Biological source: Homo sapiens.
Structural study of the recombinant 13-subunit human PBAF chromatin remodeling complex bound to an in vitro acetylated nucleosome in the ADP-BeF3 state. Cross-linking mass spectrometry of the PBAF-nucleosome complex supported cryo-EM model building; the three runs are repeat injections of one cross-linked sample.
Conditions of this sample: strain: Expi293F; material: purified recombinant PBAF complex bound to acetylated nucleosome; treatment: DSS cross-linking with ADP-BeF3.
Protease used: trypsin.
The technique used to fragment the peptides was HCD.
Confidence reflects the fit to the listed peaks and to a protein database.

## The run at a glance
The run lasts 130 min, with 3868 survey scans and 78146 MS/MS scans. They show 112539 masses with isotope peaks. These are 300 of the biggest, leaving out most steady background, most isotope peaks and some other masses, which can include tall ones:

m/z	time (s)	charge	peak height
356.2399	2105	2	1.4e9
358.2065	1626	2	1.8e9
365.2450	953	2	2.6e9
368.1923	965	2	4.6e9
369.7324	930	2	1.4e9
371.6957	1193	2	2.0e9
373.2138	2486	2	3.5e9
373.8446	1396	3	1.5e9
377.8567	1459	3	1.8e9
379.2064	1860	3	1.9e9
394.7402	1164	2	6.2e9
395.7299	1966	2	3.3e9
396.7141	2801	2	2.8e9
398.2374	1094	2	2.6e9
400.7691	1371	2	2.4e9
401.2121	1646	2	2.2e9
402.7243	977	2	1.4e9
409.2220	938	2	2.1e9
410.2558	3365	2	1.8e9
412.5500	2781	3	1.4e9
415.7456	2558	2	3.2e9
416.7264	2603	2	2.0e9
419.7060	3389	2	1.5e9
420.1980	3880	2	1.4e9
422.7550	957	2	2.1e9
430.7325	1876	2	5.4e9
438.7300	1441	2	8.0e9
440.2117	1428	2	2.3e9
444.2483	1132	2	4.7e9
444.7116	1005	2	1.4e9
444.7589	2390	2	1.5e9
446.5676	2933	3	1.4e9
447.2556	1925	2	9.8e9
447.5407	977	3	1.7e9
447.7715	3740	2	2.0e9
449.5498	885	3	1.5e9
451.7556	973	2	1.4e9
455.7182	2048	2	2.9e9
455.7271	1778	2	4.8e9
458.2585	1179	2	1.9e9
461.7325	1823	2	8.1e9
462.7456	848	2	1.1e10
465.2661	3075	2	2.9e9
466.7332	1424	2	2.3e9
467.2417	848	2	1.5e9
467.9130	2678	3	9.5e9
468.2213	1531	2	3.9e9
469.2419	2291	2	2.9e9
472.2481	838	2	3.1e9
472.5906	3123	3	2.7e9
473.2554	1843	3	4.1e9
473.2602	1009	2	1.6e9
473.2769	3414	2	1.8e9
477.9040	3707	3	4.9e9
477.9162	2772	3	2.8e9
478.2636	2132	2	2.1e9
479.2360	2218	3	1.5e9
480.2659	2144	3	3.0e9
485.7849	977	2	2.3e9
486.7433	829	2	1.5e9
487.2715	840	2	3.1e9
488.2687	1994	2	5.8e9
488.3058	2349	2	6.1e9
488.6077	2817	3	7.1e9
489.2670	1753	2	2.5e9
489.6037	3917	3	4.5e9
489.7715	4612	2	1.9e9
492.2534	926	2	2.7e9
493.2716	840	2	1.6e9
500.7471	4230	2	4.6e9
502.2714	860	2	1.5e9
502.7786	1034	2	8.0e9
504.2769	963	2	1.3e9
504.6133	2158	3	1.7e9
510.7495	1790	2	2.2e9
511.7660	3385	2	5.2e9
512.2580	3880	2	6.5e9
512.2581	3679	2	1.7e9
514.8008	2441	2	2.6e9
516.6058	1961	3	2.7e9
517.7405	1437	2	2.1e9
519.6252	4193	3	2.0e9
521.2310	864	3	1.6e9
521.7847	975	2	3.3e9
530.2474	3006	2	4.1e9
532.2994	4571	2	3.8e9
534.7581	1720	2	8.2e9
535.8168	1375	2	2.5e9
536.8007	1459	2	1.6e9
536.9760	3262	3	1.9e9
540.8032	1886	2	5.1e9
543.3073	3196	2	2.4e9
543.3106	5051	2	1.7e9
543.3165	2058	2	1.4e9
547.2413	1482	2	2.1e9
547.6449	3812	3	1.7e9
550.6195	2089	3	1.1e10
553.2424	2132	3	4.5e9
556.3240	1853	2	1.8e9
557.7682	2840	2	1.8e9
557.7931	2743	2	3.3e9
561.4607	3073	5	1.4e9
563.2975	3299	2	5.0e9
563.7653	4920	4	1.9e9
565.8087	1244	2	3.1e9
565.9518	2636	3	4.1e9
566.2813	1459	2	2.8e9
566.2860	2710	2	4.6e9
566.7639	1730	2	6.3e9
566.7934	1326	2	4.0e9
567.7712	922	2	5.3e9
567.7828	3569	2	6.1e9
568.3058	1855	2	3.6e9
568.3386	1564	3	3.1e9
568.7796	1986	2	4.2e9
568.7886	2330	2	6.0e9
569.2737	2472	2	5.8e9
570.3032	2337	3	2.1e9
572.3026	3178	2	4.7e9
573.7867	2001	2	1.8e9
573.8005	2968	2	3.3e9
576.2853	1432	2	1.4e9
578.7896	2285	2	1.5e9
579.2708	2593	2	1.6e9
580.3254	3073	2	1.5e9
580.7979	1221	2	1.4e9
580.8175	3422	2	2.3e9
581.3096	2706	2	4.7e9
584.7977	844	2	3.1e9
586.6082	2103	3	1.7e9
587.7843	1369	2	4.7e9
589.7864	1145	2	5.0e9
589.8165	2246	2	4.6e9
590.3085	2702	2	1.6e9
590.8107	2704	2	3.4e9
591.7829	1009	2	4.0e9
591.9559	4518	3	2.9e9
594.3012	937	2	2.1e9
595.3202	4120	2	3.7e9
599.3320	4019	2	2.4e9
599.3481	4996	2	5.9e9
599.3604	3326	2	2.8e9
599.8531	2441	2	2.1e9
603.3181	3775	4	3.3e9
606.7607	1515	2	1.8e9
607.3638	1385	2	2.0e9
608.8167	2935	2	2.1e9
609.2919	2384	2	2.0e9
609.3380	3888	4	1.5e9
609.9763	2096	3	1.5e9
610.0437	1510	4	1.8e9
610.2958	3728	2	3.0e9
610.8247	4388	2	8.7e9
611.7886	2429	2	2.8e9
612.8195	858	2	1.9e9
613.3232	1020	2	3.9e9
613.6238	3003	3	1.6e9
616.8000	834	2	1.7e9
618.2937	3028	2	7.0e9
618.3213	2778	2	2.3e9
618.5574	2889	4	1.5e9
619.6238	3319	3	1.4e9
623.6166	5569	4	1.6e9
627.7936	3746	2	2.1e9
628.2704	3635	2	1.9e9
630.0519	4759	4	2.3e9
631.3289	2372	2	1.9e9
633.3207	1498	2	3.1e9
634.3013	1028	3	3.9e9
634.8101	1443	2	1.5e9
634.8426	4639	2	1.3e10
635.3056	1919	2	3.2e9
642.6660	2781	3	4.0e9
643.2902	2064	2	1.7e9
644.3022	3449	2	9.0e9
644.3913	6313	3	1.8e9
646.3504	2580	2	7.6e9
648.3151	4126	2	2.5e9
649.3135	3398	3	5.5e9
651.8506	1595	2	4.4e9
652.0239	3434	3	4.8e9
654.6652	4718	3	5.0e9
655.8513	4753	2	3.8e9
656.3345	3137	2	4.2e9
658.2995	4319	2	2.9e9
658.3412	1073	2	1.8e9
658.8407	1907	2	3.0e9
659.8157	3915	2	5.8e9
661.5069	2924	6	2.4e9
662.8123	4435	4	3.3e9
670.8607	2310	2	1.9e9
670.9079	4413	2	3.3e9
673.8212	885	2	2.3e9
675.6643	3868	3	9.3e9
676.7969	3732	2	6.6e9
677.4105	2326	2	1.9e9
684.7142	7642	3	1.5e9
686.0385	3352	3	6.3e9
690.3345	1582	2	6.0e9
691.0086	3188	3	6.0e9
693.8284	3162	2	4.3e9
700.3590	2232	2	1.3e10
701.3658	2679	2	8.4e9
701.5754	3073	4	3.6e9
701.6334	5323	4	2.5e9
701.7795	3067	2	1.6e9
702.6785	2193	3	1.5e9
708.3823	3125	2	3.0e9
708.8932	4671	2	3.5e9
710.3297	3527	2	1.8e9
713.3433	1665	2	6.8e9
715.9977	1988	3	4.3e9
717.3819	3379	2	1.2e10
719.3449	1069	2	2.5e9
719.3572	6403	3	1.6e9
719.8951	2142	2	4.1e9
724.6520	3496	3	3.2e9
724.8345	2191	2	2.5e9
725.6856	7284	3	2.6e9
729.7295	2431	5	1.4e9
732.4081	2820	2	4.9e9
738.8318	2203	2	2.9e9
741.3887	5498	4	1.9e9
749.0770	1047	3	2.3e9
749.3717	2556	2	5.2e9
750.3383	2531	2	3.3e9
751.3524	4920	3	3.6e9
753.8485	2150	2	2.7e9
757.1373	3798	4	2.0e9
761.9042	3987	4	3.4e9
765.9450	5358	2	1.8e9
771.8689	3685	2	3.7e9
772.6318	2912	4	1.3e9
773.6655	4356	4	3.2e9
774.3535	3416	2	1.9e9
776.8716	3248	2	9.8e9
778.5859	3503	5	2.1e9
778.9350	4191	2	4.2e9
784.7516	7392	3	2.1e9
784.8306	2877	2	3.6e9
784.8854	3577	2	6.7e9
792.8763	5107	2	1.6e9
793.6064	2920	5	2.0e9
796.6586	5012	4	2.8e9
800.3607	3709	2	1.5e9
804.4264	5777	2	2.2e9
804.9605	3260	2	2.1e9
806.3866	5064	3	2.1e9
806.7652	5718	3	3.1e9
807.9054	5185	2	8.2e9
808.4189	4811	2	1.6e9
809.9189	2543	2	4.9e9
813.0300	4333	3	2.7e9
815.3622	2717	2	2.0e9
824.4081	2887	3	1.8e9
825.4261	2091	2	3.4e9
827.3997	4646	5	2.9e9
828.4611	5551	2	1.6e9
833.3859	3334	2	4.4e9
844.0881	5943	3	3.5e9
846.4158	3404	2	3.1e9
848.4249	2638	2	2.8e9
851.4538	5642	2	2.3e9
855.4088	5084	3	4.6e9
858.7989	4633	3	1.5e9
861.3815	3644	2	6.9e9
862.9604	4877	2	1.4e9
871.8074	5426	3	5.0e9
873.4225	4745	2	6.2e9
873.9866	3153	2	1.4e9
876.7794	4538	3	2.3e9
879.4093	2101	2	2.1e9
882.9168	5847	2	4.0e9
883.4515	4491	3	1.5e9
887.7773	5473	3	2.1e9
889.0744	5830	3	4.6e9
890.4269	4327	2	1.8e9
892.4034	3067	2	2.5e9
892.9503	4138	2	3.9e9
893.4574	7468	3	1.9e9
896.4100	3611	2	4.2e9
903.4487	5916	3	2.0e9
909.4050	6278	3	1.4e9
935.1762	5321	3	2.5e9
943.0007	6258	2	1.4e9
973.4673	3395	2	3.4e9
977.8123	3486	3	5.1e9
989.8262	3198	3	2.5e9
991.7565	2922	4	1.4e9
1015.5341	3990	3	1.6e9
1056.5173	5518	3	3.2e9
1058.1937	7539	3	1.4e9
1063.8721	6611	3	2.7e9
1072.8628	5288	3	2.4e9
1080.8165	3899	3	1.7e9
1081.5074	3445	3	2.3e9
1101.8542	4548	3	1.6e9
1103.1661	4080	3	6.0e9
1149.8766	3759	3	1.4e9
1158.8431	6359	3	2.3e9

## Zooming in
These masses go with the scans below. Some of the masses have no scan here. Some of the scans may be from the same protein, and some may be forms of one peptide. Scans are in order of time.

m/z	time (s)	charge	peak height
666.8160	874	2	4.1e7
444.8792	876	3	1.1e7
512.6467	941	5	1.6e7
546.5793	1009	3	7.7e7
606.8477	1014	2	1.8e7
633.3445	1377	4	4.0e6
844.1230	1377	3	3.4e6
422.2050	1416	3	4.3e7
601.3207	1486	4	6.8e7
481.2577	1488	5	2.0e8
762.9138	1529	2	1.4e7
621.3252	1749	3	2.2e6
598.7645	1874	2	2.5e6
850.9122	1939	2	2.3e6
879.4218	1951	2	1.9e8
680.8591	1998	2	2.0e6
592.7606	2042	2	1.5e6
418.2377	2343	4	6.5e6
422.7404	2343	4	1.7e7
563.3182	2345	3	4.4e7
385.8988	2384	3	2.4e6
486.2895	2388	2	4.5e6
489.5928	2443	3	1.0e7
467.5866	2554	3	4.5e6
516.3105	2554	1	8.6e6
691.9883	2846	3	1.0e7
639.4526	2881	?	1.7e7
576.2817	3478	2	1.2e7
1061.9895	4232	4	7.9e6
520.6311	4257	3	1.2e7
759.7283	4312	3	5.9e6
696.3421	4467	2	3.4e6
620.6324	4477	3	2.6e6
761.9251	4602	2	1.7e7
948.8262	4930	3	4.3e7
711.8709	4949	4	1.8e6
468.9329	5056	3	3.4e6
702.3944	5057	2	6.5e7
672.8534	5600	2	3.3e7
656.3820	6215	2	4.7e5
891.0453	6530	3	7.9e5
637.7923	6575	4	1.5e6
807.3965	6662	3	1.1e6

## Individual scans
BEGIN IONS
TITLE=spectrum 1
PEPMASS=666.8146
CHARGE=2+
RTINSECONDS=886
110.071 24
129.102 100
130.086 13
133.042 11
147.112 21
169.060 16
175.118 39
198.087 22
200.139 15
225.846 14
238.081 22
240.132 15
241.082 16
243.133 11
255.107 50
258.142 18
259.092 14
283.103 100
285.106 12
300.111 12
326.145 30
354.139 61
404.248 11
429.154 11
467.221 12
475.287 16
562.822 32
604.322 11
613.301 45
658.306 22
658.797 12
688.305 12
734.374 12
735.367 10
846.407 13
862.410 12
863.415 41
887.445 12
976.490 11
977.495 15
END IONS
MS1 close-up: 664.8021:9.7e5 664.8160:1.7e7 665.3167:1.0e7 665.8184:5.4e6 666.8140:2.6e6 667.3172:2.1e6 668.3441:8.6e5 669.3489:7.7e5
Best candidate: C(cam)REIEQVNER
Est. probability: 0.90
Source protein: TCF3 fusion partner (TFPT, P0C1Z6)
Assigned peaks:
133.04  a1
175.12  y1
300.11  b2-NH3
429.15  b3-NH3
658.31  prec-NH3++
688.31  b5
887.45  y7

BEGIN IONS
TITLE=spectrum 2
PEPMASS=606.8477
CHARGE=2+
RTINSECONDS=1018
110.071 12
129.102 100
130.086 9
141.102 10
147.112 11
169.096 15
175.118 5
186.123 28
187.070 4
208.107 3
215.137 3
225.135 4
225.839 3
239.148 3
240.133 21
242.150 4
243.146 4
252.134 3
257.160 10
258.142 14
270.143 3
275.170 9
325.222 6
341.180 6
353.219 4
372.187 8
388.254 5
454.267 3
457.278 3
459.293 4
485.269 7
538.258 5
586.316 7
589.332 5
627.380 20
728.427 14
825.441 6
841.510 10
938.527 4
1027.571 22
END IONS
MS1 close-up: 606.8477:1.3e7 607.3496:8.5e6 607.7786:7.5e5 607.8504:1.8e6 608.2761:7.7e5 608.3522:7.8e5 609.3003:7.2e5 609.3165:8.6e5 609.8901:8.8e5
Best candidate: GKGEITPAAIQK
Est. probability: 0.99
Source protein: Protein SSXT (SS18, Q15532)
Assigned peaks:
129.10  y1-H2O
130.09  y1-NH3
147.11  y1
169.10  b2-NH3
186.12  b2
187.07  int(GE)
215.14  int(IT)
225.14  b3-H2O
240.13  int(PAA)
242.15  int(IQ)
243.15  b3
252.13  int(TPA-H2O)
257.16  y2-H2O
258.14  y2-NH3
270.14  int(TPA)
275.17  y2
341.18  int(TPAA)
353.22  int(PAAI)
372.19  b4
388.25  y3
457.28  a5
459.29  y4
485.27  b5
586.32  b6
627.38  y6
728.43  y7
825.44  b9
841.51  y8
938.53  b10
1027.57  y10

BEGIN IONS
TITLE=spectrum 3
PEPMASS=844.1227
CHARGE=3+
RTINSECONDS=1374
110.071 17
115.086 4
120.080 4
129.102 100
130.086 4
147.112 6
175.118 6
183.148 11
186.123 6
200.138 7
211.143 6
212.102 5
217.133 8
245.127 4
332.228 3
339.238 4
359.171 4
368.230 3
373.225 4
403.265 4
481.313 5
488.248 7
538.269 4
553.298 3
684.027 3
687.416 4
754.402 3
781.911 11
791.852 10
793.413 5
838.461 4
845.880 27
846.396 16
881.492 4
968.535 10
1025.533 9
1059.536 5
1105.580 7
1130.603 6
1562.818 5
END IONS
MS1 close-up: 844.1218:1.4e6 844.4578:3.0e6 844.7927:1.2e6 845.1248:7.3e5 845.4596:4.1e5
Best candidate: AAKPLPFKDPNFVHSGHGGAVAGKK
Est. probability: 0.90
Source protein: INO80 complex subunit C (INO80C, Q6PI98)
Assigned peaks:
110.07  immonium H
115.09  a2
120.08  immonium F
129.10  y1-H2O
130.09  y1-NH3
147.11  y1
332.23  y3
339.24  int(KPL)
359.17  int(PNF)
368.23  b4
373.23  int(PFK)
403.27  y4
481.31  b5
488.25  int(PFKD)
553.30  y12++
687.42  y8
781.91  y16++
838.46  prec-NH3+++
881.49  y10
968.54  y11
1025.53  y20++
1105.58  y12
1130.60  y22++

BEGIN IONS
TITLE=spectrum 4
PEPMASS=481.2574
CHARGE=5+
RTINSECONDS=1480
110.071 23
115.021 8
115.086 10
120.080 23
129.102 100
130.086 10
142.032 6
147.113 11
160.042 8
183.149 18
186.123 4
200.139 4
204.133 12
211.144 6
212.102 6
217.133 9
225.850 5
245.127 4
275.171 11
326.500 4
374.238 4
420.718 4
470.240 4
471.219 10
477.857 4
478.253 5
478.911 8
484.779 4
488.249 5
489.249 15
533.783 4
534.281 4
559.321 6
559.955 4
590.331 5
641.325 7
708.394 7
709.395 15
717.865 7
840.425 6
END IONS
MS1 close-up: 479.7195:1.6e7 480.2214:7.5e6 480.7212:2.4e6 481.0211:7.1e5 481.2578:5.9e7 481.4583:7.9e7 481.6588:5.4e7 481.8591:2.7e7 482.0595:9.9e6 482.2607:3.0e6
Relative to scan 3, the neutral mass is about 128.10 Da lighter. Shared peaks include that scan's y1. Moved by the same mass, divided by the ion's charge: that scan's y3 to 204.13 (y2 here), y4 to 275.17 (y3 here), y8 to 559.32 (y7 here), y11 to 840.43 (y10 here), y12++ to 489.25 (y11++ here).
Best candidate: AAKPLPFKDPNFVHSGHGGAVAGK
Est. probability: 0.90
Source protein: INO80 complex subunit C (INO80C, Q6PI98)
Assigned peaks:
110.07  immonium H
115.09  a2
120.08  immonium F
129.10  y1-H2O
130.09  y1-NH3
147.11  y1
183.15  int(PL-CO)
186.12  y2-H2O
200.14  int(AK)
204.13  y2
211.14  int(PL)
212.10  int(PN)
217.13  int(PF-CO)
245.13  int(PF)
275.17  y3
326.50  y11+++
374.24  y4
420.72  y10++
477.86  prec-NH3^5
478.91  y15+++
484.78  b9++
488.25  int(PFKD)
489.25  y11++
559.32  y7
559.96  y17+++
590.33  b11++
641.33  y19+++
717.87  y15++
840.43  y10

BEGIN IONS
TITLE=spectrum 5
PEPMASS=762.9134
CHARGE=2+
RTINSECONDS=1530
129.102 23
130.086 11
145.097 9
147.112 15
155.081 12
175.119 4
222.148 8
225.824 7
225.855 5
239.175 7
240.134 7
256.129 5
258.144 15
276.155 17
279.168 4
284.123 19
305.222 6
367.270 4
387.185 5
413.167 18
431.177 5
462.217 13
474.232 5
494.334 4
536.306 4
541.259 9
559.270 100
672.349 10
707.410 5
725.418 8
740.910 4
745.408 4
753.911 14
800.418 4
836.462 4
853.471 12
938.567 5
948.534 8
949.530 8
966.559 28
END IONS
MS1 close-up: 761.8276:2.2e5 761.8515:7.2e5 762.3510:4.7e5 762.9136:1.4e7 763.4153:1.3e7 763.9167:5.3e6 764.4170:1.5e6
Best candidate: DLLVNIGVAAGPEEK
Est. probability: 0.35
Source protein: Isoform 6 of Spermatogenesis-associated protein 13 (SPATA13, Q96N96-6), if the peptide is right
Assigned peaks:
129.10  y1-H2O
130.09  y1-NH3
147.11  y1
155.08  int(GP)
258.14  y2-H2O
276.16  y2
284.12  int(GPE)
387.19  y3-H2O
413.17  int(GPEE)
541.26  y5-H2O
559.27  y5
707.41  b7-H2O
725.42  b7
753.91  prec-H2O++
800.42  y8
938.57  a10
949.53  b10-NH3
966.56  b10

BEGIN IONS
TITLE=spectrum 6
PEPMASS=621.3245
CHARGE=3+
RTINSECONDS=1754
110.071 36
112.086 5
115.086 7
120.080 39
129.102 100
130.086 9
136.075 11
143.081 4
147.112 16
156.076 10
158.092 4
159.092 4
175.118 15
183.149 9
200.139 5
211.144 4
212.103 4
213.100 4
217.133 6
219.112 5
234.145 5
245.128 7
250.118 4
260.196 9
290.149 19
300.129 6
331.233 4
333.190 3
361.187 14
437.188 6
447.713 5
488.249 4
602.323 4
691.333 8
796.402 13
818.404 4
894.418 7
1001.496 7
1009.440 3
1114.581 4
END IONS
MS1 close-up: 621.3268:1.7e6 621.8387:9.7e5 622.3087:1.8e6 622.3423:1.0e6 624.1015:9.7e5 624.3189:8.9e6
Compared with scan 3, this peptide measures about 668.39 Da lighter. Shifted by that mass, divided by the ion's charge: that scan's y10 to 213.10 (y2 here), y12 to 437.19 (y4 here), y16++ to 447.71 (y8++ here), y20++ to 691.33 (y12++ here), y22++ to 796.40 (y14++ here).
Best candidate: AAKPLPFKDPNFVHSGH
Est. probability: 0.99
Source protein: INO80 complex subunit C (INO80C, Q6PI98)
Assigned peaks:
110.07  immonium H
115.09  a2
120.08  immonium F
143.08  b2
156.08  y1
213.10  y2
300.13  y3
361.19  int(NFV)
437.19  y4
447.71  y8++
488.25  int(PFKD)
691.33  y12++
796.40  y14++
894.42  y8
1009.44  y9

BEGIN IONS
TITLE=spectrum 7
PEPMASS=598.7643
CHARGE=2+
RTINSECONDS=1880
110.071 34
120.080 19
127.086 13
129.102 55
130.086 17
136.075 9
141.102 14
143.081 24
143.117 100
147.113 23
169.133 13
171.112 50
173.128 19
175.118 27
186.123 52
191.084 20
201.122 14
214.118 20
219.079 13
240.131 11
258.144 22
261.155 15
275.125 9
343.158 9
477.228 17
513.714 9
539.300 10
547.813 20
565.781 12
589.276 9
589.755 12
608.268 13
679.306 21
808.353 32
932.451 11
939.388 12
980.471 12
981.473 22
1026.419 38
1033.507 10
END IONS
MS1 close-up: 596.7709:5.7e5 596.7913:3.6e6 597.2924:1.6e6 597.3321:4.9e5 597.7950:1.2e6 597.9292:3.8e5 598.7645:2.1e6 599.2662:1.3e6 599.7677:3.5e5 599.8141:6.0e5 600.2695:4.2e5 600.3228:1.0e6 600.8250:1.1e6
Best candidate: GISMEAMSENK
Est. probability: 0.99
Source protein: INO80 complex subunit C (INO80C, Q6PI98)
Assigned peaks:
129.10  y1-H2O
130.09  y1-NH3
143.12  a2
147.11  y1
171.11  b2
173.13  int(IS-CO)
191.08  int(SM-CO)
201.12  int(IS)
219.08  int(SM)
240.13  b3-H2O
258.14  b3
261.16  y2
477.23  y4
513.71  y9++
589.76  prec-H2O++
608.27  y5
679.31  y6
808.35  y7
939.39  y8
1026.42  y9

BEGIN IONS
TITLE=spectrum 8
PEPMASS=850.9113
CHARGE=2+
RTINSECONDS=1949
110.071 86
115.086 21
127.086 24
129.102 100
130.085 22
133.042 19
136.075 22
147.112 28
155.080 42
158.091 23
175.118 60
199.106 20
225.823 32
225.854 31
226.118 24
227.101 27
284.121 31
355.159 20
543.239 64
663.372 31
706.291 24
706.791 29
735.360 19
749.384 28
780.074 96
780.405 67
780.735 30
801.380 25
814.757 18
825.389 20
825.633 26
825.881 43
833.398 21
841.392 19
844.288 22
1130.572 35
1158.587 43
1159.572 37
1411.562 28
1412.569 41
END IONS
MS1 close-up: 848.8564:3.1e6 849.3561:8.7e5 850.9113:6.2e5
Best candidate: RTPAPPEPGSPAPGEGPS
Est. probability: 0.25
Other contenders: SGPPGPPGGPGM(ox)PPGGRGR, 0.10
Source protein: TCF3 fusion partner (TFPT, P0C1Z6), if the peptide is right
Assigned peaks (first sequence):
543.24  y6
749.38  b7
1158.59  b12

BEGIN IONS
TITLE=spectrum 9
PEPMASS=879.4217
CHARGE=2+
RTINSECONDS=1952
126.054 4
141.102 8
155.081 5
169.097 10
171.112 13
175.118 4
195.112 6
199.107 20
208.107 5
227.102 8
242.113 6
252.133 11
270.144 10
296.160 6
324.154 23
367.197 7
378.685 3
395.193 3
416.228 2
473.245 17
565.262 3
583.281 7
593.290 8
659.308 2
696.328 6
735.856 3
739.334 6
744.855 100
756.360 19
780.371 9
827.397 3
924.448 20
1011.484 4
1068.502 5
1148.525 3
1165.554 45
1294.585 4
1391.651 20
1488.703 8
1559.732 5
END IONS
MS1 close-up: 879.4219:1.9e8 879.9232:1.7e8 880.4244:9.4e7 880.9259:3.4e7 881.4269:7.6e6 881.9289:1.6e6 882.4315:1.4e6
Best candidate: TPAPPEPGSPAPGEGPSGR
Est. probability: 0.99
Source protein: TCF3 fusion partner (TFPT, P0C1Z6)
Assigned peaks:
141.10  int(PA-CO)
155.08  int(PG)
169.10  int(PA)
171.11  a2
175.12  y1
195.11  int(PP)
199.11  b2
227.10  int(PE)
242.11  int(PGS)
252.13  b3-H2O
270.14  b3
324.15  int(PPE)
367.20  b4
395.19  int(APPE)
416.23  y4
473.25  y5
565.26  int(PPEPGS)
583.28  y13++
593.29  b6
659.31  y7
696.33  y15++
735.86  y16-H2O++
739.33  y8-NH3
744.86  y16++
756.36  y8
780.37  y17++
827.40  y9
924.45  y10
1011.48  y11
1068.50  y12
1148.53  y13-NH3
1165.55  y13
1294.59  y14
1391.65  y15
1488.70  y16
1559.73  y17

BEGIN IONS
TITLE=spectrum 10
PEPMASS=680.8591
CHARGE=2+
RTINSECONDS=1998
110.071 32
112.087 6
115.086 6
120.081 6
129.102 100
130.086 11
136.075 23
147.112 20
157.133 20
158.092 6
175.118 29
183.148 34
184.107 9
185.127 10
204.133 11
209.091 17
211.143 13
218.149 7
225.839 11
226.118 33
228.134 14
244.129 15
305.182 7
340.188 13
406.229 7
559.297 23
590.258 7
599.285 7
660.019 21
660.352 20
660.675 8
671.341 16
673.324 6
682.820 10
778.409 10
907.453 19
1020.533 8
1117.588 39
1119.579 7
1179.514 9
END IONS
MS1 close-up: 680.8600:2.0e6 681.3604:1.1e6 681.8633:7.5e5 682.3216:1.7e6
Best candidate: DKPIEMQLTSAK
Est. probability: 0.99
Source protein: Armadillo repeat-containing protein 8 (ARMC8, Q8IUR7)
Assigned peaks:
129.10  y1-H2O
130.09  y1-NH3
147.11  y1
218.15  y2
226.12  b2-H2O
244.13  b2
305.18  y3
340.19  int(PIE)
406.23  y4
559.30  y10++
599.29  int(PIEMQ)
778.41  y7
907.45  y8
1020.53  y9
1117.59  y10

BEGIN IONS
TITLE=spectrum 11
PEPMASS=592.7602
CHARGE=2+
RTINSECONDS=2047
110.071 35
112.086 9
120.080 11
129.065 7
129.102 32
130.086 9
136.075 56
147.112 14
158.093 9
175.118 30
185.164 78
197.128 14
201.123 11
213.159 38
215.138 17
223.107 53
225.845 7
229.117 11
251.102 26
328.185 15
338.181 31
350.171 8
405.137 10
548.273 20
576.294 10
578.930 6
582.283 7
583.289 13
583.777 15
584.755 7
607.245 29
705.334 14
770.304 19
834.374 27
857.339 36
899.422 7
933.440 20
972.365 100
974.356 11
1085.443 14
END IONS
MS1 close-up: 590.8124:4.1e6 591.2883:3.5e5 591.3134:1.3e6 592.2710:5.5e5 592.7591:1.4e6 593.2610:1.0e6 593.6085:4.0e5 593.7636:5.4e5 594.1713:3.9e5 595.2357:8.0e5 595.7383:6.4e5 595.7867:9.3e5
Best candidate: VLDSYGD(-h2o)DYR
Est. probability: 0.45
Other contenders: VLDSYGDD(-h2o)YR, 0.45
Source protein: TCF3 fusion partner (TFPT, P0C1Z6)
Assigned peaks (first sequence):
112.09  immonium R-NH3
136.08  immonium Y
158.09  y1-NH3
175.12  y1
185.16  a2
201.12  int(LD-CO)
213.16  b2
223.11  int(SY-CO)
229.12  int(LD)
251.10  int(SY)
328.19  b3
338.18  y2
405.14  int(SYGD(-h2o))
607.25  y5
770.30  y6
857.34  y7
972.37  y8
1085.44  y9

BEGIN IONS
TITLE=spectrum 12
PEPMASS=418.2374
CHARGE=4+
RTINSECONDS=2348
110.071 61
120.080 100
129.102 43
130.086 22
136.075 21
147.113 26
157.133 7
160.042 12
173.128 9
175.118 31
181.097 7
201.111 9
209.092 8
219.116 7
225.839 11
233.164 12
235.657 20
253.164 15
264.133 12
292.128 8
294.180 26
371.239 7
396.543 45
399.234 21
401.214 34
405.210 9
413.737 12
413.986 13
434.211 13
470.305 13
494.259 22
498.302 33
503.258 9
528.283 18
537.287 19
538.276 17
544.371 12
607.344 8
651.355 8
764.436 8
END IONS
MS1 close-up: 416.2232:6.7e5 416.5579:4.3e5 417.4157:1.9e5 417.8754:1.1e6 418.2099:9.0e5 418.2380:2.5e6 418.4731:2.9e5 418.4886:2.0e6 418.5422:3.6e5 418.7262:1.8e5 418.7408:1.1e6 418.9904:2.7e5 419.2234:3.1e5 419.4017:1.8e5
Best candidate: LREVVET(-h2o)PLLHPER
Est. probability: 0.60
Other contenders: LREVVE(-h2o)TPLLHPER, 0.30
Source protein: 26S proteasome regulatory subunit 7 (PSMC2, P35998)
Assigned peaks (first sequence):
110.07  immonium H
175.12  y1
201.11  y3++
253.16  b2-NH3
294.18  int(T(-h2o)PL)
371.24  a3
399.23  b3
401.21  y3
413.74  prec-H2O++++
413.99  prec-NH3++++
470.31  a4
498.30  b4
528.28  y9-H2O++
537.29  y9++
538.28  y4
651.36  y5
764.44  y6

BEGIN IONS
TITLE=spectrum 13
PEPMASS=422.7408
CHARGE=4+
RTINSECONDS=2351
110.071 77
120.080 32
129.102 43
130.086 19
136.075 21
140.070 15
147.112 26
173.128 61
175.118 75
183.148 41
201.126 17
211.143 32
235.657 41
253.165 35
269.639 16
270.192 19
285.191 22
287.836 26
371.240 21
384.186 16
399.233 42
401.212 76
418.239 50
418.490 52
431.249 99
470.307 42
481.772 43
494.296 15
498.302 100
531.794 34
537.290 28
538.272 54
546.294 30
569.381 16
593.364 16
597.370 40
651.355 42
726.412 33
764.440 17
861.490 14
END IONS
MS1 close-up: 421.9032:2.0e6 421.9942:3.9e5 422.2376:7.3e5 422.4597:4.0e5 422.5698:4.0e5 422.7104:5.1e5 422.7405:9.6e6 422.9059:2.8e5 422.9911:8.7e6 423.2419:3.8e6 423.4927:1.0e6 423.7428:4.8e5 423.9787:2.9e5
Best candidate: LREVVETPLLHPER
Est. probability: 0.99
Source protein: 26S proteasome regulatory subunit 7 (PSMC2, P35998)
Assigned peaks:
110.07  immonium H
175.12  y1
183.15  int(PL-CO)
211.14  int(PL)
253.17  b2-NH3
269.64  y4++
270.19  b2
287.84  y7+++
371.24  a3
384.19  y3-NH3
399.23  b3
401.21  y3
418.24  prec-H2O++++
418.49  prec-H2O++++ iso1
431.25  y7++
470.31  a4
481.77  y8++
498.30  b4
537.29  y9-H2O++
538.27  y4
546.29  y9++
597.37  b5
651.36  y5
726.41  b6
764.44  y6
861.49  y7

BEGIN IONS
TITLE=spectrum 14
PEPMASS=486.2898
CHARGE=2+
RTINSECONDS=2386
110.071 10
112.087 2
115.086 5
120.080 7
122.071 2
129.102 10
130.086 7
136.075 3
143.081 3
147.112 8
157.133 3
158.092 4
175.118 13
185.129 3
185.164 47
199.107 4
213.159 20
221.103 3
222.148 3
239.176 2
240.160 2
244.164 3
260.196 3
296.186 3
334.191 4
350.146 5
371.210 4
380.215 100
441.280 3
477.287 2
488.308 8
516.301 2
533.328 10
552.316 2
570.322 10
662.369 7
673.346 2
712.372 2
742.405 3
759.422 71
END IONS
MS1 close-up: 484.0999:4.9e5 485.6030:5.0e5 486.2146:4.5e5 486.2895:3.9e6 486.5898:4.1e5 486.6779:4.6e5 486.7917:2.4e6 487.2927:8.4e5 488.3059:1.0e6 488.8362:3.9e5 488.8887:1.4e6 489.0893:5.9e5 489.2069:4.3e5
Best candidate: unidentified

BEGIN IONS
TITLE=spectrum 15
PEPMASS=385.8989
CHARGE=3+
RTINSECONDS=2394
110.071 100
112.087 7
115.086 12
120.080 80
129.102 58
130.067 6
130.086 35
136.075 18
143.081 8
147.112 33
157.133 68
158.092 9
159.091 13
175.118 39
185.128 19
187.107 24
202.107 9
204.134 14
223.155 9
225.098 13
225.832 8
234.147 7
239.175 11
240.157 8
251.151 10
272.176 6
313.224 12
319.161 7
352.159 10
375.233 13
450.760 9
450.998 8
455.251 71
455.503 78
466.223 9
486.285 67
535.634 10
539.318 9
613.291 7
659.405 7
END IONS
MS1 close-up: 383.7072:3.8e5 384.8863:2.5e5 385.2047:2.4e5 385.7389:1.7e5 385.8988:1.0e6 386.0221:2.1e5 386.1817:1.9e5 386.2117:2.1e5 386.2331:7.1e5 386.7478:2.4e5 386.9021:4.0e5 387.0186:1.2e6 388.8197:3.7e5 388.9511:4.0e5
Best candidate: AIAAAHTFLLK
Est. probability: 0.90
Source protein: Cartilage-associated protein (CRTAP, O75718)
Assigned peaks:
110.07  immonium H
115.09  int(AA-CO)
120.08  immonium F
129.10  y1-H2O
130.09  y1-NH3
143.08  int(AA)
147.11  y1
157.13  a2
185.13  b2
450.76  y8++
486.29  y9++

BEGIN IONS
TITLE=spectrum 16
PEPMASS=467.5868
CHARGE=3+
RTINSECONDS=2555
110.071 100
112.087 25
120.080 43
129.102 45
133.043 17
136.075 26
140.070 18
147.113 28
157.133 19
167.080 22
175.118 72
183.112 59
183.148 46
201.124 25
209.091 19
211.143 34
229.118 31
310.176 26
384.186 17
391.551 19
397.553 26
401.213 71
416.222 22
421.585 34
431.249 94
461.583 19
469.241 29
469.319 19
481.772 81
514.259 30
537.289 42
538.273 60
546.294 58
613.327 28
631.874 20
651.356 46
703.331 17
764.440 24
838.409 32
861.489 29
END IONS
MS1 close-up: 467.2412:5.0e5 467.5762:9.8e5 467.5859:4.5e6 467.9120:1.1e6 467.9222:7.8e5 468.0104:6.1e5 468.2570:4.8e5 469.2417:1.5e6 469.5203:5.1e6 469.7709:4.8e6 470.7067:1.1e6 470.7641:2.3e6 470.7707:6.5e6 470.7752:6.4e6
Relative to scan 13, this peptide measures about 287.20 Da lighter. Recurring here: that scan's y3, y4, y5, y6, y7, y7++, y8++ and y9++. Moved by the same mass: that scan's b5 to 310.18 (b3 here).
Best candidate: (pyro)-EVVETPLLHPER
Est. probability: 0.55
Source protein: 26S proteasome regulatory subunit 7 (PSMC2, P35998), if the peptide is right
Assigned peaks:
110.07  immonium H
112.09  immonium R-NH3
175.12  y1
183.11  a2
183.15  int(PL-CO)
201.12  int(VE-CO)
211.14  int(PL)
229.12  int(VE)
310.18  b3
384.19  y3-NH3
397.55  y10+++
401.21  y3
431.25  y7++
461.58  prec-H2O+++
481.77  y8++
537.29  y9-H2O++
538.27  y4
546.29  y9++
651.36  y5
764.44  y6
861.49  y7

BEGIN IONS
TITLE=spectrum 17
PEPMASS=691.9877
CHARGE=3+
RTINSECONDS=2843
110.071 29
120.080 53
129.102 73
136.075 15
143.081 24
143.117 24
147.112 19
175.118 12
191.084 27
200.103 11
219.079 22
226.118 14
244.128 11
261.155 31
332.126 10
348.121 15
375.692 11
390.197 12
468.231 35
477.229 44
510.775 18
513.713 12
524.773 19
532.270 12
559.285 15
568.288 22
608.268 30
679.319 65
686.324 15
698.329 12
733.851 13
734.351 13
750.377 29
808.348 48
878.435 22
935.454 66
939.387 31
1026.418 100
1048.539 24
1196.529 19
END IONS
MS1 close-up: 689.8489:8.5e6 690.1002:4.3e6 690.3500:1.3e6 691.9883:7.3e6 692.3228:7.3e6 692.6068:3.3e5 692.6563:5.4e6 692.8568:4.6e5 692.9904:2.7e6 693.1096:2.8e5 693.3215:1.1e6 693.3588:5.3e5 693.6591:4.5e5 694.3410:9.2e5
Against scan 7, the neutral mass is about 877.43 Da heavier. The peaks in common include scan 7's y1, y2, y4, y5, y7, y8, y9 and y9++. Moved by the same mass: that scan's b2 to 1048.54 (b11 here).
Best candidate: KASASSFAQGISMEAMSENK
Est. probability: 0.99
Source protein: INO80 complex subunit C (INO80C, Q6PI98)
Assigned peaks:
120.08  immonium F
129.10  y1-H2O
147.11  y1
191.08  int(SM-CO)
200.10  int(AQ)
219.08  int(SM)
244.13  y2-NH3
261.16  y2
332.13  int(MEA)
348.12  int(SME)
375.69  b8++
390.20  y3
468.23  b10++
477.23  y4
513.71  y9++
524.77  b11++
532.27  b6
559.29  b12-H2O++
568.29  b12++
608.27  y5
698.33  b14++
733.85  b15++
734.35  b15++ iso1
750.38  b8
808.35  y7
878.44  b9
935.45  b10
939.39  y8
1026.42  y9
1048.54  b11
1196.53  y11

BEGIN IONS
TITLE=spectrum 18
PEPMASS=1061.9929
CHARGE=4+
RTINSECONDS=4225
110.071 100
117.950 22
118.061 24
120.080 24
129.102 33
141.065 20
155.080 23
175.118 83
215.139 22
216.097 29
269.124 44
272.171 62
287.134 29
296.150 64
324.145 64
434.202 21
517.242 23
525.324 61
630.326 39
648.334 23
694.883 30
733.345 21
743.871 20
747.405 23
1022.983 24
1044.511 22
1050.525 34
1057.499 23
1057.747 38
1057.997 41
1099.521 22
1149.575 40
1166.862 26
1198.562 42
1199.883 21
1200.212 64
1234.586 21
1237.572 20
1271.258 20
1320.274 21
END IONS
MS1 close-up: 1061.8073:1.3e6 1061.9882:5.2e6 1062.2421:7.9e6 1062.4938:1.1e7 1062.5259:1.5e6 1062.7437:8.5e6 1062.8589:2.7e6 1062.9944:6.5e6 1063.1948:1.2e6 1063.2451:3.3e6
Best candidate: ASQFTIVLEDEGSQGTDAPTPGNAENEPPEKETLS(ph)PPRR
Est. probability: 0.85
Source protein: TCF3 fusion partner (TFPT, P0C1Z6)
Assigned peaks:
120.08  immonium F
141.07  b2-H2O
155.08  int(PG)
175.12  y1
215.14  int(TI)
216.10  int(SQ)
269.12  b3-H2O
287.13  b3
434.20  b4
517.24  b5-H2O
525.32  y4
630.33  b6-H2O
648.33  b6
694.88  y12-H3PO4++
733.35  y19+++
743.87  y12++
747.41  b7
1050.53  y19-H3PO4++
1057.50  prec-H2O++++
1057.75  prec-NH3++++
1058.00  prec-NH3++++ iso1
1099.52  y19++
1149.58  y21-H3PO4++
1166.86  y32+++
1198.56  y21++
1199.88  y33+++
1200.21  y33+++ iso1
1237.57  y34+++
1271.26  y35+++
1320.27  y36+++

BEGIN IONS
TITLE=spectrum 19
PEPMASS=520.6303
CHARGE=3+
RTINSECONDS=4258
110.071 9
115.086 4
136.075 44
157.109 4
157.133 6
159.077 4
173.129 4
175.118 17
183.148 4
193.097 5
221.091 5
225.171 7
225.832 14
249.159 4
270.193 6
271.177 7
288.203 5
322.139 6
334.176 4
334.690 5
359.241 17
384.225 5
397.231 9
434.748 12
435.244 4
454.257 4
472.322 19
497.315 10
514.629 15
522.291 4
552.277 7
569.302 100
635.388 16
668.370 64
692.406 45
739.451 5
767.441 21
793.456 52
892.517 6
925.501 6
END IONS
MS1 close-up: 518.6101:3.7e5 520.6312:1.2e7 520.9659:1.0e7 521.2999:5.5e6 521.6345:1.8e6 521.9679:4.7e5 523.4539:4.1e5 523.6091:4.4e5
Best candidate: RLPSDVVTGYLALR
Est. probability: 0.99
Source protein: INO80 complex subunit C (INO80C, Q6PI98)
Assigned peaks:
136.08  immonium Y
157.11  y1-H2O
159.08  int(TG)
175.12  y1
193.10  int(GY-CO)
221.09  int(GY)
270.19  b2
271.18  y2-NH3
288.20  y2
322.14  int(TGY)
334.18  int(GYL)
334.69  b6++
359.24  y3
384.23  b7++
397.23  y7++
434.75  b8++
454.26  b9-H2O++
472.32  y4
514.63  prec-H2O+++
552.28  b5-NH3
569.30  b5
635.39  y5
668.37  b6
692.41  y6
767.44  b7
793.46  y7
892.52  y8
925.50  b9

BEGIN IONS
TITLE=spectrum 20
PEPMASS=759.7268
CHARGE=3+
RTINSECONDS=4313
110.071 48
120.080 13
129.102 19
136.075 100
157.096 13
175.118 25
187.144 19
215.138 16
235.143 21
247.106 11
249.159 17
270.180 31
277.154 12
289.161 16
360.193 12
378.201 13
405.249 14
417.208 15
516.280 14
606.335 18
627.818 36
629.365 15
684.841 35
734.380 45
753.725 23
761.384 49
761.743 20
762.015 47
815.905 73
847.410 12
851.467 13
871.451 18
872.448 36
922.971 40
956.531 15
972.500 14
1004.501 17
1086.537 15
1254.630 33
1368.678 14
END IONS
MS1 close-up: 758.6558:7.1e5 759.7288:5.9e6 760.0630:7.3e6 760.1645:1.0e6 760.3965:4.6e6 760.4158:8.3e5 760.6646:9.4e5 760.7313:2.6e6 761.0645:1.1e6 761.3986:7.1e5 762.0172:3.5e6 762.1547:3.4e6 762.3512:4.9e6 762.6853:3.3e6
Best candidate: VGLYTIYVNPANTHQFAVGGR
Est. probability: 0.99
Source protein: DDB1- and CUL4-associated factor 8 (DCAF8, Q5TAQ9)
Assigned peaks:
110.07  immonium H
120.08  immonium F
129.10  a2
136.08  immonium Y
157.10  b2
175.12  y1
187.14  int(TI-CO)
215.14  int(TI)
249.16  int(LY-CO)
270.18  b3
277.15  int(LY)
289.16  y3
360.19  int(LYT-H2O)
378.20  int(LYT)
516.28  b5-H2O
606.34  y6
627.82  y12++
629.37  b6-H2O
684.84  y13++
753.73  prec-H2O+++
815.91  y15++
871.45  y8
872.45  y16++
922.97  y17++
972.50  y9
1004.50  y18++
1086.54  y10
1254.63  y12
1368.68  y13

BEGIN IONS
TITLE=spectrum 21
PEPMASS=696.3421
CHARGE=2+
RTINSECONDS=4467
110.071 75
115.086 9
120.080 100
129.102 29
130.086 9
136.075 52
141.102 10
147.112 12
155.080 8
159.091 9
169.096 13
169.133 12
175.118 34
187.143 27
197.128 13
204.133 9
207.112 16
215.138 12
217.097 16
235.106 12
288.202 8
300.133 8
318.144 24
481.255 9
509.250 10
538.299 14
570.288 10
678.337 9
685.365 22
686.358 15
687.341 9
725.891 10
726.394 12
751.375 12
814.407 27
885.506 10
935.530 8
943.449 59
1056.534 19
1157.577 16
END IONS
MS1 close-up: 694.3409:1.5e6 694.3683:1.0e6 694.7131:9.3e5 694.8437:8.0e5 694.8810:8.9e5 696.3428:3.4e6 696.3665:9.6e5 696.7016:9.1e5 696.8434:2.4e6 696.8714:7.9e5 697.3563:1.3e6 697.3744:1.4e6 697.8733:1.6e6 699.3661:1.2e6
Best candidate: FSTIEEFSYIR
Est. probability: 0.99
Source protein: INO80 complex subunit C (INO80C, Q6PI98)
Assigned peaks:
120.08  immonium F
136.08  immonium Y
175.12  y1
187.14  int(TI-CO)
197.13  int(TI-H2O)
207.11  a2
215.14  int(TI)
217.10  b2-H2O
235.11  b2
288.20  y2
318.14  b3-H2O
538.30  y4
570.29  y9-H2O++
685.37  y5
687.34  prec-H2O++
814.41  y6
943.45  y7
1056.53  y8
1157.58  y9

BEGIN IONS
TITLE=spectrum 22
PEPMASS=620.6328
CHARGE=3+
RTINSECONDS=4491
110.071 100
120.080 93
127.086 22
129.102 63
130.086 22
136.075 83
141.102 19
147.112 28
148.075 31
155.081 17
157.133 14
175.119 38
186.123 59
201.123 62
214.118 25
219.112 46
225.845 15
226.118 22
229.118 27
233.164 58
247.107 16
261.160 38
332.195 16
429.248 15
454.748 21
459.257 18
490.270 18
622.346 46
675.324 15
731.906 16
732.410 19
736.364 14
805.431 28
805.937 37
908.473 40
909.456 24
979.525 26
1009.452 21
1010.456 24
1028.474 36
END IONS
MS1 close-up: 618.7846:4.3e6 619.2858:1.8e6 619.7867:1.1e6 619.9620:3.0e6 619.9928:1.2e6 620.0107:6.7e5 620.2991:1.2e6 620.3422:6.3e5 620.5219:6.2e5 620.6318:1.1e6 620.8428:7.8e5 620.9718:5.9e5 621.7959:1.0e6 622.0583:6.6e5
Best candidate: YSDVSGLLANYTDPQSK as its M+2 isotope
Est. probability: 0.60
Source protein: INO80 complex subunit C (INO80C, Q6PI98), if the peptide is right
Assigned peaks:
129.10  y1-H2O
130.09  y1-NH3
136.08  immonium Y
147.11  y1
459.26  y4
675.32  y6

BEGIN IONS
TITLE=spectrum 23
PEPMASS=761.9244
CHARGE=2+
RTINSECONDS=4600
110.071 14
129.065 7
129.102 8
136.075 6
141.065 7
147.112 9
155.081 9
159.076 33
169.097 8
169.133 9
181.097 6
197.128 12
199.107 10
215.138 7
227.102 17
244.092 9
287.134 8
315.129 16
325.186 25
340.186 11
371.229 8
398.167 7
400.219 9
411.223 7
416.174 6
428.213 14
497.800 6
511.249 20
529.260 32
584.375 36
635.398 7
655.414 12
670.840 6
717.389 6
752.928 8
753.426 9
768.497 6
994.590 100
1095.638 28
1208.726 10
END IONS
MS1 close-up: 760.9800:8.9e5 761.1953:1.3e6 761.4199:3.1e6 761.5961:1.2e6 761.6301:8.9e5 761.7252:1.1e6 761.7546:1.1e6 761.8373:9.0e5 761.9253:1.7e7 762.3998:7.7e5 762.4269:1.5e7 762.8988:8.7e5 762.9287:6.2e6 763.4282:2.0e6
Best candidate: AGN(deam)ALTPELAPVQIK
Est. probability: 0.98
Source protein: TCF3 fusion partner (TFPT, P0C1Z6)
Assigned peaks:
129.07  b2
129.10  y1-H2O
147.11  y1
169.10  int(AP)
169.13  int(PV-CO)
181.10  int(TP-H2O)
197.13  int(PV)
199.11  int(TP)
215.14  int(LT)
227.10  int(PE)
244.09  b3
287.13  a4
315.13  b4
325.19  int(PVQ)
340.19  int(PEL)
371.23  y3-NH3
400.22  a5
411.22  int(PELA)
428.21  b5
497.80  y9++
511.25  b6-H2O
529.26  b6
584.38  y5
655.41  y6
768.50  y7
994.59  y9
1095.64  y10
1208.73  y11

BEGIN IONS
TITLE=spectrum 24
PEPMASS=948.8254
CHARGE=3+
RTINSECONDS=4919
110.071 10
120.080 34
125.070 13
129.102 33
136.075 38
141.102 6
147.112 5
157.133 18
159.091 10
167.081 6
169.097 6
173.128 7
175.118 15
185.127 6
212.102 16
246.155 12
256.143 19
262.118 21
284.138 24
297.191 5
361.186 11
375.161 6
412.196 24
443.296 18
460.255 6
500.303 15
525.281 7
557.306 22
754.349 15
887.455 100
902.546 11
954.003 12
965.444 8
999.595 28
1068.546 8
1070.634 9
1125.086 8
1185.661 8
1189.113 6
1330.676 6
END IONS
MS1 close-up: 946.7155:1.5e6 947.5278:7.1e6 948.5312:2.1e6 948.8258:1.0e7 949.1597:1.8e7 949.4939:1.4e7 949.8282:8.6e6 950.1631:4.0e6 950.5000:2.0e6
Best candidate: ALPWQLNDPNYFSIDAPPSFKPAKK
Est. probability: 0.90
Source protein: INO80 complex subunit C (INO80C, Q6PI98)
Assigned peaks:
120.08  immonium F
129.10  y1-H2O
136.08  immonium Y
147.11  y1
157.13  a2
159.09  immonium W
185.13  b2
297.19  int(KPA)
412.20  int(PWQ)
443.30  y4
460.26  int(PSFK)
500.30  y9++
525.28  int(LPWQ)
557.31  int(PPSFK)
754.35  int(PWQLND)
887.46  y23+++
902.55  y8
954.00  y17++
999.60  y9
1068.55  y19++
1070.63  y10
1125.09  y20++
1185.66  y11
1189.11  y21++
1330.68  y23++

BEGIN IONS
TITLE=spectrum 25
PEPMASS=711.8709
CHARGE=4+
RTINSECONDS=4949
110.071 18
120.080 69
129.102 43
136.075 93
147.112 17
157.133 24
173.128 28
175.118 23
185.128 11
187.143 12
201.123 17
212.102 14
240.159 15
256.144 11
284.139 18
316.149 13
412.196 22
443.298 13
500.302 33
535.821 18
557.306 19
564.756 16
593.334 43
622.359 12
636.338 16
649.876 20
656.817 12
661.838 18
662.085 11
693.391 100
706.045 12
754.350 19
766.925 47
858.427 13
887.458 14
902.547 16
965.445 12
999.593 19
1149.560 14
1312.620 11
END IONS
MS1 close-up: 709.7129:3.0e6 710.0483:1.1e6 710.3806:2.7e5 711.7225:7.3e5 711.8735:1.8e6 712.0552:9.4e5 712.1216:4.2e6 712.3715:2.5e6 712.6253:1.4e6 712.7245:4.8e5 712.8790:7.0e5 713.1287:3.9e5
Same neutral mass as scan 24, at another charge. Shared peaks include scan 24's b2, y1, y4, y8, y9, y9++ and y23+++.
Best candidate: ALPWQLNDPNYFSIDAPPSFKPAKK
Est. probability: 0.99
Source protein: INO80 complex subunit C (INO80C, Q6PI98)
Assigned peaks:
120.08  immonium F
129.10  y1-H2O
136.08  immonium Y
147.11  y1
157.13  a2
173.13  int(SI-CO)
185.13  b2
201.12  int(SI)
212.10  int(PN)
240.16  y6+++
256.14  int(PW-CO)
284.14  int(PW)
316.15  int(SID)
412.20  int(PWQ)
443.30  y4
500.30  y9++
535.82  y10++
557.31  int(PPSFK)
593.33  y11++
636.34  y17+++
649.88  y12++
693.39  y13++
754.35  int(PWQLND)
766.93  y14++
887.46  y23+++
902.55  y8
999.59  y9
1149.56  b10
1312.62  b11

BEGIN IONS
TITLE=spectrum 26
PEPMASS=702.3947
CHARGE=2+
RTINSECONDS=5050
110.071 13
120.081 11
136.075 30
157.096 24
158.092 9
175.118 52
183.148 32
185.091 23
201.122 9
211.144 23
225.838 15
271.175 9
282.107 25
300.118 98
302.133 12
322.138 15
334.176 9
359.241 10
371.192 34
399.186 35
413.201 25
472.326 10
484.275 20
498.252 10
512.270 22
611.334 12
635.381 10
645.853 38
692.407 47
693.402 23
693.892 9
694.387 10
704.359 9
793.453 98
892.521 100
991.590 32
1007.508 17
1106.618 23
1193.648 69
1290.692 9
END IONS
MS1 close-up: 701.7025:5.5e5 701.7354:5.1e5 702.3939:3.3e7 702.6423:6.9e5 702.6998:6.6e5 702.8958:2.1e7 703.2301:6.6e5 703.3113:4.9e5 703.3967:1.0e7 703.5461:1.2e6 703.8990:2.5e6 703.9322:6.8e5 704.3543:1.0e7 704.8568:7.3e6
Relative to scan 19, the neutral mass is about 156.09 Da lighter. Shared peaks include scan 19's y1, y3, y4, y5, y6, y7 and y8. Moved by the same mass: scan 19's b5 to 413.20 (b4 here), b6 to 512.27 (b5 here), b7 to 611.33 (b6 here).
Best candidate: LPSDVVTGYLALR
Est. probability: 0.99
Source protein: INO80 complex subunit C (INO80C, Q6PI98)
Assigned peaks:
136.08  immonium Y
157.10  int(PS-CO)
158.09  y1-NH3
175.12  y1
183.15  a2
185.09  int(PS)
201.12  int(VT)
211.14  b2
271.18  y2-NH3
282.11  int(PSD-H2O)
300.12  int(PSD)
302.13  int(SDV)
322.14  int(TGY)
334.18  int(GYL)
359.24  y3
399.19  int(PSDV)
413.20  b4
472.33  y4
484.28  a5
498.25  int(PSDVV)
512.27  b5
611.33  b6
635.38  y5
645.85  y12++
692.41  y6
793.45  y7
892.52  y8
991.59  y9
1106.62  y10
1193.65  y11
1290.69  y12

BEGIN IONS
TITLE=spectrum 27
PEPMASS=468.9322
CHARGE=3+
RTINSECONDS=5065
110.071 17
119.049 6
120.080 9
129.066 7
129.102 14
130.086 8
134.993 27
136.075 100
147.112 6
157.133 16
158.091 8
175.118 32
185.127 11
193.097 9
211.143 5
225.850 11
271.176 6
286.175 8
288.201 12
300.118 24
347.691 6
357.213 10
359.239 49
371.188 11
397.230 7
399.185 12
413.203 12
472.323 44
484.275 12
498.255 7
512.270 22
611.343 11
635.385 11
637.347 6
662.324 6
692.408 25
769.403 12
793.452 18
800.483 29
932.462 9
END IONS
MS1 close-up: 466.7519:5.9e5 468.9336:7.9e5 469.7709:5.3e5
Best candidate: LPSDVVTGYLALR as its M+1 isotope
Est. probability: 0.99
Source protein: INO80 complex subunit C (INO80C, Q6PI98)
Assigned peaks:
136.08  immonium Y
157.13  int(LA-CO)
158.09  y1-NH3
175.12  y1
185.13  int(LA)
211.14  b2
271.18  y2-NH3
288.20  y2
300.12  int(PSD)
357.21  int(VVTG)
359.24  y3
397.23  y7++
399.19  int(PSDV)
413.20  b4
472.32  y4
484.28  a5
498.26  int(PSDVV)
512.27  b5
611.34  b6
635.39  y5
637.35  y12-NH3++
692.41  y6
769.40  b8
793.45  y7
932.46  b9

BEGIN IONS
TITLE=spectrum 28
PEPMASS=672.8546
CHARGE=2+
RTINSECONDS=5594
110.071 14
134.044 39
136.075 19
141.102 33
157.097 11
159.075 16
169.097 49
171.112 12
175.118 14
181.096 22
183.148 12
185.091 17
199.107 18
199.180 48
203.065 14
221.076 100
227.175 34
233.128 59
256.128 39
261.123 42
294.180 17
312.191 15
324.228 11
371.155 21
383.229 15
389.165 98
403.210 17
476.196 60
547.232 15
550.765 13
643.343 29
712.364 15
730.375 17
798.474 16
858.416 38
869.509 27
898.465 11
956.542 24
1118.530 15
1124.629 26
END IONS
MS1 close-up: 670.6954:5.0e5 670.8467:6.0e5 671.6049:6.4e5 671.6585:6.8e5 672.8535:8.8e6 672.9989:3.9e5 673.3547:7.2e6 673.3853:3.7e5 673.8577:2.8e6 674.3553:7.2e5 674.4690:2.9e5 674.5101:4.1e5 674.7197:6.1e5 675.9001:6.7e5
Best candidate: LLPYPTLASPASD
Est. probability: 0.99
Source protein: TCF3 fusion partner (TFPT, P0C1Z6)
Assigned peaks:
134.04  y1
136.08  immonium Y
141.10  int(PA-CO)
157.10  int(SP-CO)
159.08  int(AS)
169.10  int(PA)
171.11  int(PT-CO)
181.10  int(PT-H2O)
185.09  int(SP)
199.11  int(PT)
199.18  a2
203.07  y2-H2O
221.08  y2
227.18  b2
233.13  int(PY-CO)
256.13  int(ASP)
261.12  int(PY)
294.18  int(PTL-H2O)
312.19  int(PTL)
324.23  b3
371.16  y4-H2O
383.23  int(PTLA)
389.17  y4
476.20  y5
547.23  y6
643.34  int(PYPTLA)
798.47  b7
858.42  y9
869.51  b8
956.54  b9
1118.53  y11
1124.63  b11

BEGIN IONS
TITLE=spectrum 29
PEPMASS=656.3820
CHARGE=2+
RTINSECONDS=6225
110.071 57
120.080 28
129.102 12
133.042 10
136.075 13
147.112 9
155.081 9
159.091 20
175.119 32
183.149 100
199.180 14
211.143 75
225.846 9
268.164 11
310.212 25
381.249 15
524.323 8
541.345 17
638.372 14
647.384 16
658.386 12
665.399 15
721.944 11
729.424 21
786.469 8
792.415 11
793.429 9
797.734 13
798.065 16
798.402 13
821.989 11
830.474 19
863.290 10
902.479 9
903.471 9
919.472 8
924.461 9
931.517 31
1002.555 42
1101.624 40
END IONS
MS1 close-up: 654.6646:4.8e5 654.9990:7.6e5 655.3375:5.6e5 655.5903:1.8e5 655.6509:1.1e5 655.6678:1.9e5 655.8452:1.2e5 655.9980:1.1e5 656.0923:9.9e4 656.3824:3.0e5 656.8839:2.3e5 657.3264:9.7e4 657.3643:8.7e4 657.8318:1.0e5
Best candidate: PIVATTSTPGIVR
Est. probability: 0.99
Source protein: INO80 complex subunit C (INO80C, Q6PI98)
Assigned peaks:
155.08  int(PG)
175.12  y1
183.15  a2
211.14  b2
268.16  int(PGI)
310.21  b3
381.25  b4
524.32  y5-NH3
541.35  y5
647.38  prec-H2O++
729.42  y7
830.47  y8
931.52  y9
1002.56  y10
1101.62  y11

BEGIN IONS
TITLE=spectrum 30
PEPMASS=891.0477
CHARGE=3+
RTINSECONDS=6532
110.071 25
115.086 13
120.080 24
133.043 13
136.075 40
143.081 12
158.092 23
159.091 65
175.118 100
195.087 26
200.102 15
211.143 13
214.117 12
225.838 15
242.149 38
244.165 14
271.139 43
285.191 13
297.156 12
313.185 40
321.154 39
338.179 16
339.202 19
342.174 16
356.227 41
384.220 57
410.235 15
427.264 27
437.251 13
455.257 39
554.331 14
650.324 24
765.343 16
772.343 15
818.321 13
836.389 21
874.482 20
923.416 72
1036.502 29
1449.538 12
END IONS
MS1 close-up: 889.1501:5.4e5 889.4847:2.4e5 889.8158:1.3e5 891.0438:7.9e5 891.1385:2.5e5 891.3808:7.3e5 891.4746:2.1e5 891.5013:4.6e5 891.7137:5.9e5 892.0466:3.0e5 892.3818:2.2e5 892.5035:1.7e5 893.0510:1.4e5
Best candidate: GHWDYLC(cam)EEMQWLSADFAQER
Est. probability: 0.90
Source protein: Helicase SRCAP (SRCAP, Q6ZRS2)
Assigned peaks:
110.07  immonium H
120.08  immonium F
133.04  immonium C(cam)
136.08  immonium Y
158.09  y1-NH3
159.09  immonium W
175.12  y1
195.09  b2
200.10  int(AQ)
650.32  y5
765.34  y6
772.34  b6
818.32  b12++
836.39  y7
923.42  y8
1036.50  y9
1449.54  b11

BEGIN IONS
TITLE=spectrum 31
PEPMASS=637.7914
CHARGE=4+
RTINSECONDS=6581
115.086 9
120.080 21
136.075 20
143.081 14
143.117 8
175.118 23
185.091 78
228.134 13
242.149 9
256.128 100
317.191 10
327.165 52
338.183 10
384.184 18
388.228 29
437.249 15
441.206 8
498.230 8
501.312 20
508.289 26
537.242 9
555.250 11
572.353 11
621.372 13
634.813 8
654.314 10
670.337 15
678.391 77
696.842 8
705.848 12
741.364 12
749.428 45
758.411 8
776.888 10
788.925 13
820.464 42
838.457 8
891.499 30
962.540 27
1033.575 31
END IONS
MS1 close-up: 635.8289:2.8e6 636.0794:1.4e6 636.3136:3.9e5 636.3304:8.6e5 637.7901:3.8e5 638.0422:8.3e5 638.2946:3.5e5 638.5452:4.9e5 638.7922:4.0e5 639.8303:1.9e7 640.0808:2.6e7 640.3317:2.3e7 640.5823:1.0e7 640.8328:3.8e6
Best candidate: unknown

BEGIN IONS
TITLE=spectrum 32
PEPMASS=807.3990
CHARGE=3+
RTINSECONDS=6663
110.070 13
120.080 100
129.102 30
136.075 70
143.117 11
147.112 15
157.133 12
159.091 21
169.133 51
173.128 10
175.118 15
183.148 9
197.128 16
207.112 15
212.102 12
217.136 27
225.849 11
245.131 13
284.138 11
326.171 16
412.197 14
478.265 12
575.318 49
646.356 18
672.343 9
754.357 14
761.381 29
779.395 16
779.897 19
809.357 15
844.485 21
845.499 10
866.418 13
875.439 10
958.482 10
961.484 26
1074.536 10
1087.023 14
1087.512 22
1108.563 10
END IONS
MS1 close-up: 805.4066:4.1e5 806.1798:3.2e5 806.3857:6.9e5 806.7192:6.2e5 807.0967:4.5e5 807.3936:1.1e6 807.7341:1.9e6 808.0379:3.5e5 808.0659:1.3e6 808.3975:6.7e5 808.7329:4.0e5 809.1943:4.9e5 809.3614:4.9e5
Relative to scan 24, the neutral mass is about 424.28 Da lighter. Recurring here: that scan's y1. Shifted by that mass: that scan's y8 to 478.27 (y4 here), y9 to 575.32 (y5 here), y10 to 646.36 (y6 here), y11 to 761.38 (y7 here).
Best candidate: ALPWQLNDPNYFSIDAPPSFK
Est. probability: 0.90
Source protein: INO80 complex subunit C (INO80C, Q6PI98)
Assigned peaks:
120.08  immonium F
129.10  y1-H2O
136.08  immonium Y
147.11  y1
157.13  a2
159.09  immonium W
212.10  int(PN)
284.14  int(PW)
412.20  int(PWQ)
478.27  y4
575.32  y5
646.36  y6
761.38  y7
1108.56  y10

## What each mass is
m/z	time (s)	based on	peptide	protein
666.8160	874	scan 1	C(cam)REIEQVNER	TFPT
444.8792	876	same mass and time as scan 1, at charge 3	C(cam)REIEQVNER	TFPT
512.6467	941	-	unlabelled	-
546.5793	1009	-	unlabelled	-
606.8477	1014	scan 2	GKGEITPAAIQK	SS18
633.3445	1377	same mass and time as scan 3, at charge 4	AAKPLPFKDPNFVHSGHGGAVAGKK	INO80C
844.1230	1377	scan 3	AAKPLPFKDPNFVHSGHGGAVAGKK	INO80C
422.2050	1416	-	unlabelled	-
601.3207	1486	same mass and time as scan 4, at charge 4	AAKPLPFKDPNFVHSGHGGAVAGK	INO80C
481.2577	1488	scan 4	AAKPLPFKDPNFVHSGHGGAVAGK	INO80C
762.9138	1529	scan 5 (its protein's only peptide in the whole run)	DLLVNIGVAAGPEEK (only a guess)	SPATA13, if the peptide is right (rests on one peptide)
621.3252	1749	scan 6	AAKPLPFKDPNFVHSGH	INO80C
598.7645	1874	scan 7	GISMEAMSENK	INO80C
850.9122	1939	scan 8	RTPAPPEPGSPAPGEGPS (only a guess)	TFPT, if the peptide is right
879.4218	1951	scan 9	TPAPPEPGSPAPGEGPSGR	TFPT
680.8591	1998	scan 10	DKPIEMQLTSAK	ARMC8
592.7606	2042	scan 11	VLDSYGD(-h2o)DYR (site uncertain)	TFPT
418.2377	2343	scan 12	LREVVET(-h2o)PLLHPER (site uncertain)	PSMC2
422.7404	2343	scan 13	LREVVETPLLHPER	PSMC2
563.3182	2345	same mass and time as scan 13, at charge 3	LREVVETPLLHPER	PSMC2
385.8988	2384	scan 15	AIAAAHTFLLK	CRTAP
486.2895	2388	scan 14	unlabelled	-
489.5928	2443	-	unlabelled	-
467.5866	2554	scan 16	(pyro)-EVVETPLLHPER (uncertain)	PSMC2, if the peptide is right
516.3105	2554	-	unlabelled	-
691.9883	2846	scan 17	KASASSFAQGISMEAMSENK	INO80C
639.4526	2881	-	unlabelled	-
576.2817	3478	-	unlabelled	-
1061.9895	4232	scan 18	ASQFTIVLEDEGSQGTDAPTPGNAENEPPEKETLS(ph)PPRR	TFPT
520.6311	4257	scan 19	RLPSDVVTGYLALR	INO80C
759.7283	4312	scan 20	VGLYTIYVNPANTHQFAVGGR	DCAF8
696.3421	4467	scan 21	FSTIEEFSYIR	INO80C
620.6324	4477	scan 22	YSDVSGLLANYTDPQSK as its M+2 isotope (uncertain)	INO80C, if the peptide is right
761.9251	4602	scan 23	AGN(deam)ALTPELAPVQIK	TFPT
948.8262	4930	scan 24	ALPWQLNDPNYFSIDAPPSFKPAKK	INO80C
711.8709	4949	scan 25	ALPWQLNDPNYFSIDAPPSFKPAKK	INO80C
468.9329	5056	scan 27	LPSDVVTGYLALR as its M+1 isotope	INO80C
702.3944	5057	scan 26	LPSDVVTGYLALR	INO80C
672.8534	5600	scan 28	LLPYPTLASPASD	TFPT
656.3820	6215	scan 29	PIVATTSTPGIVR	INO80C
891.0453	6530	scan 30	GHWDYLC(cam)EEMQWLSADFAQER	SRCAP
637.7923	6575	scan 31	unlabelled	-
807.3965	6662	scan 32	ALPWQLNDPNYFSIDAPPSFK	INO80C

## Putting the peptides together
- Scans 1, 9, 11, 18, 23 and 28: 6 peptides of TCF3 fusion partner (TFPT, P0C1Z6). These scans cover residues 89-98, 123-190, 202-216 and 241-253 of its 253 residues. Scan 8 may belong here too.
- Scans 3, 4, 6, 7, 17, 19, 21, 24, 25, 26, 27, 29 and 32: 11 peptides of INO80 complex subunit C (INO80C, Q6PI98). These scans cover residues 6-18, 44-63, 77-101, 117-141 and 161-185 of its 192 residues. Scan 22 may belong here too.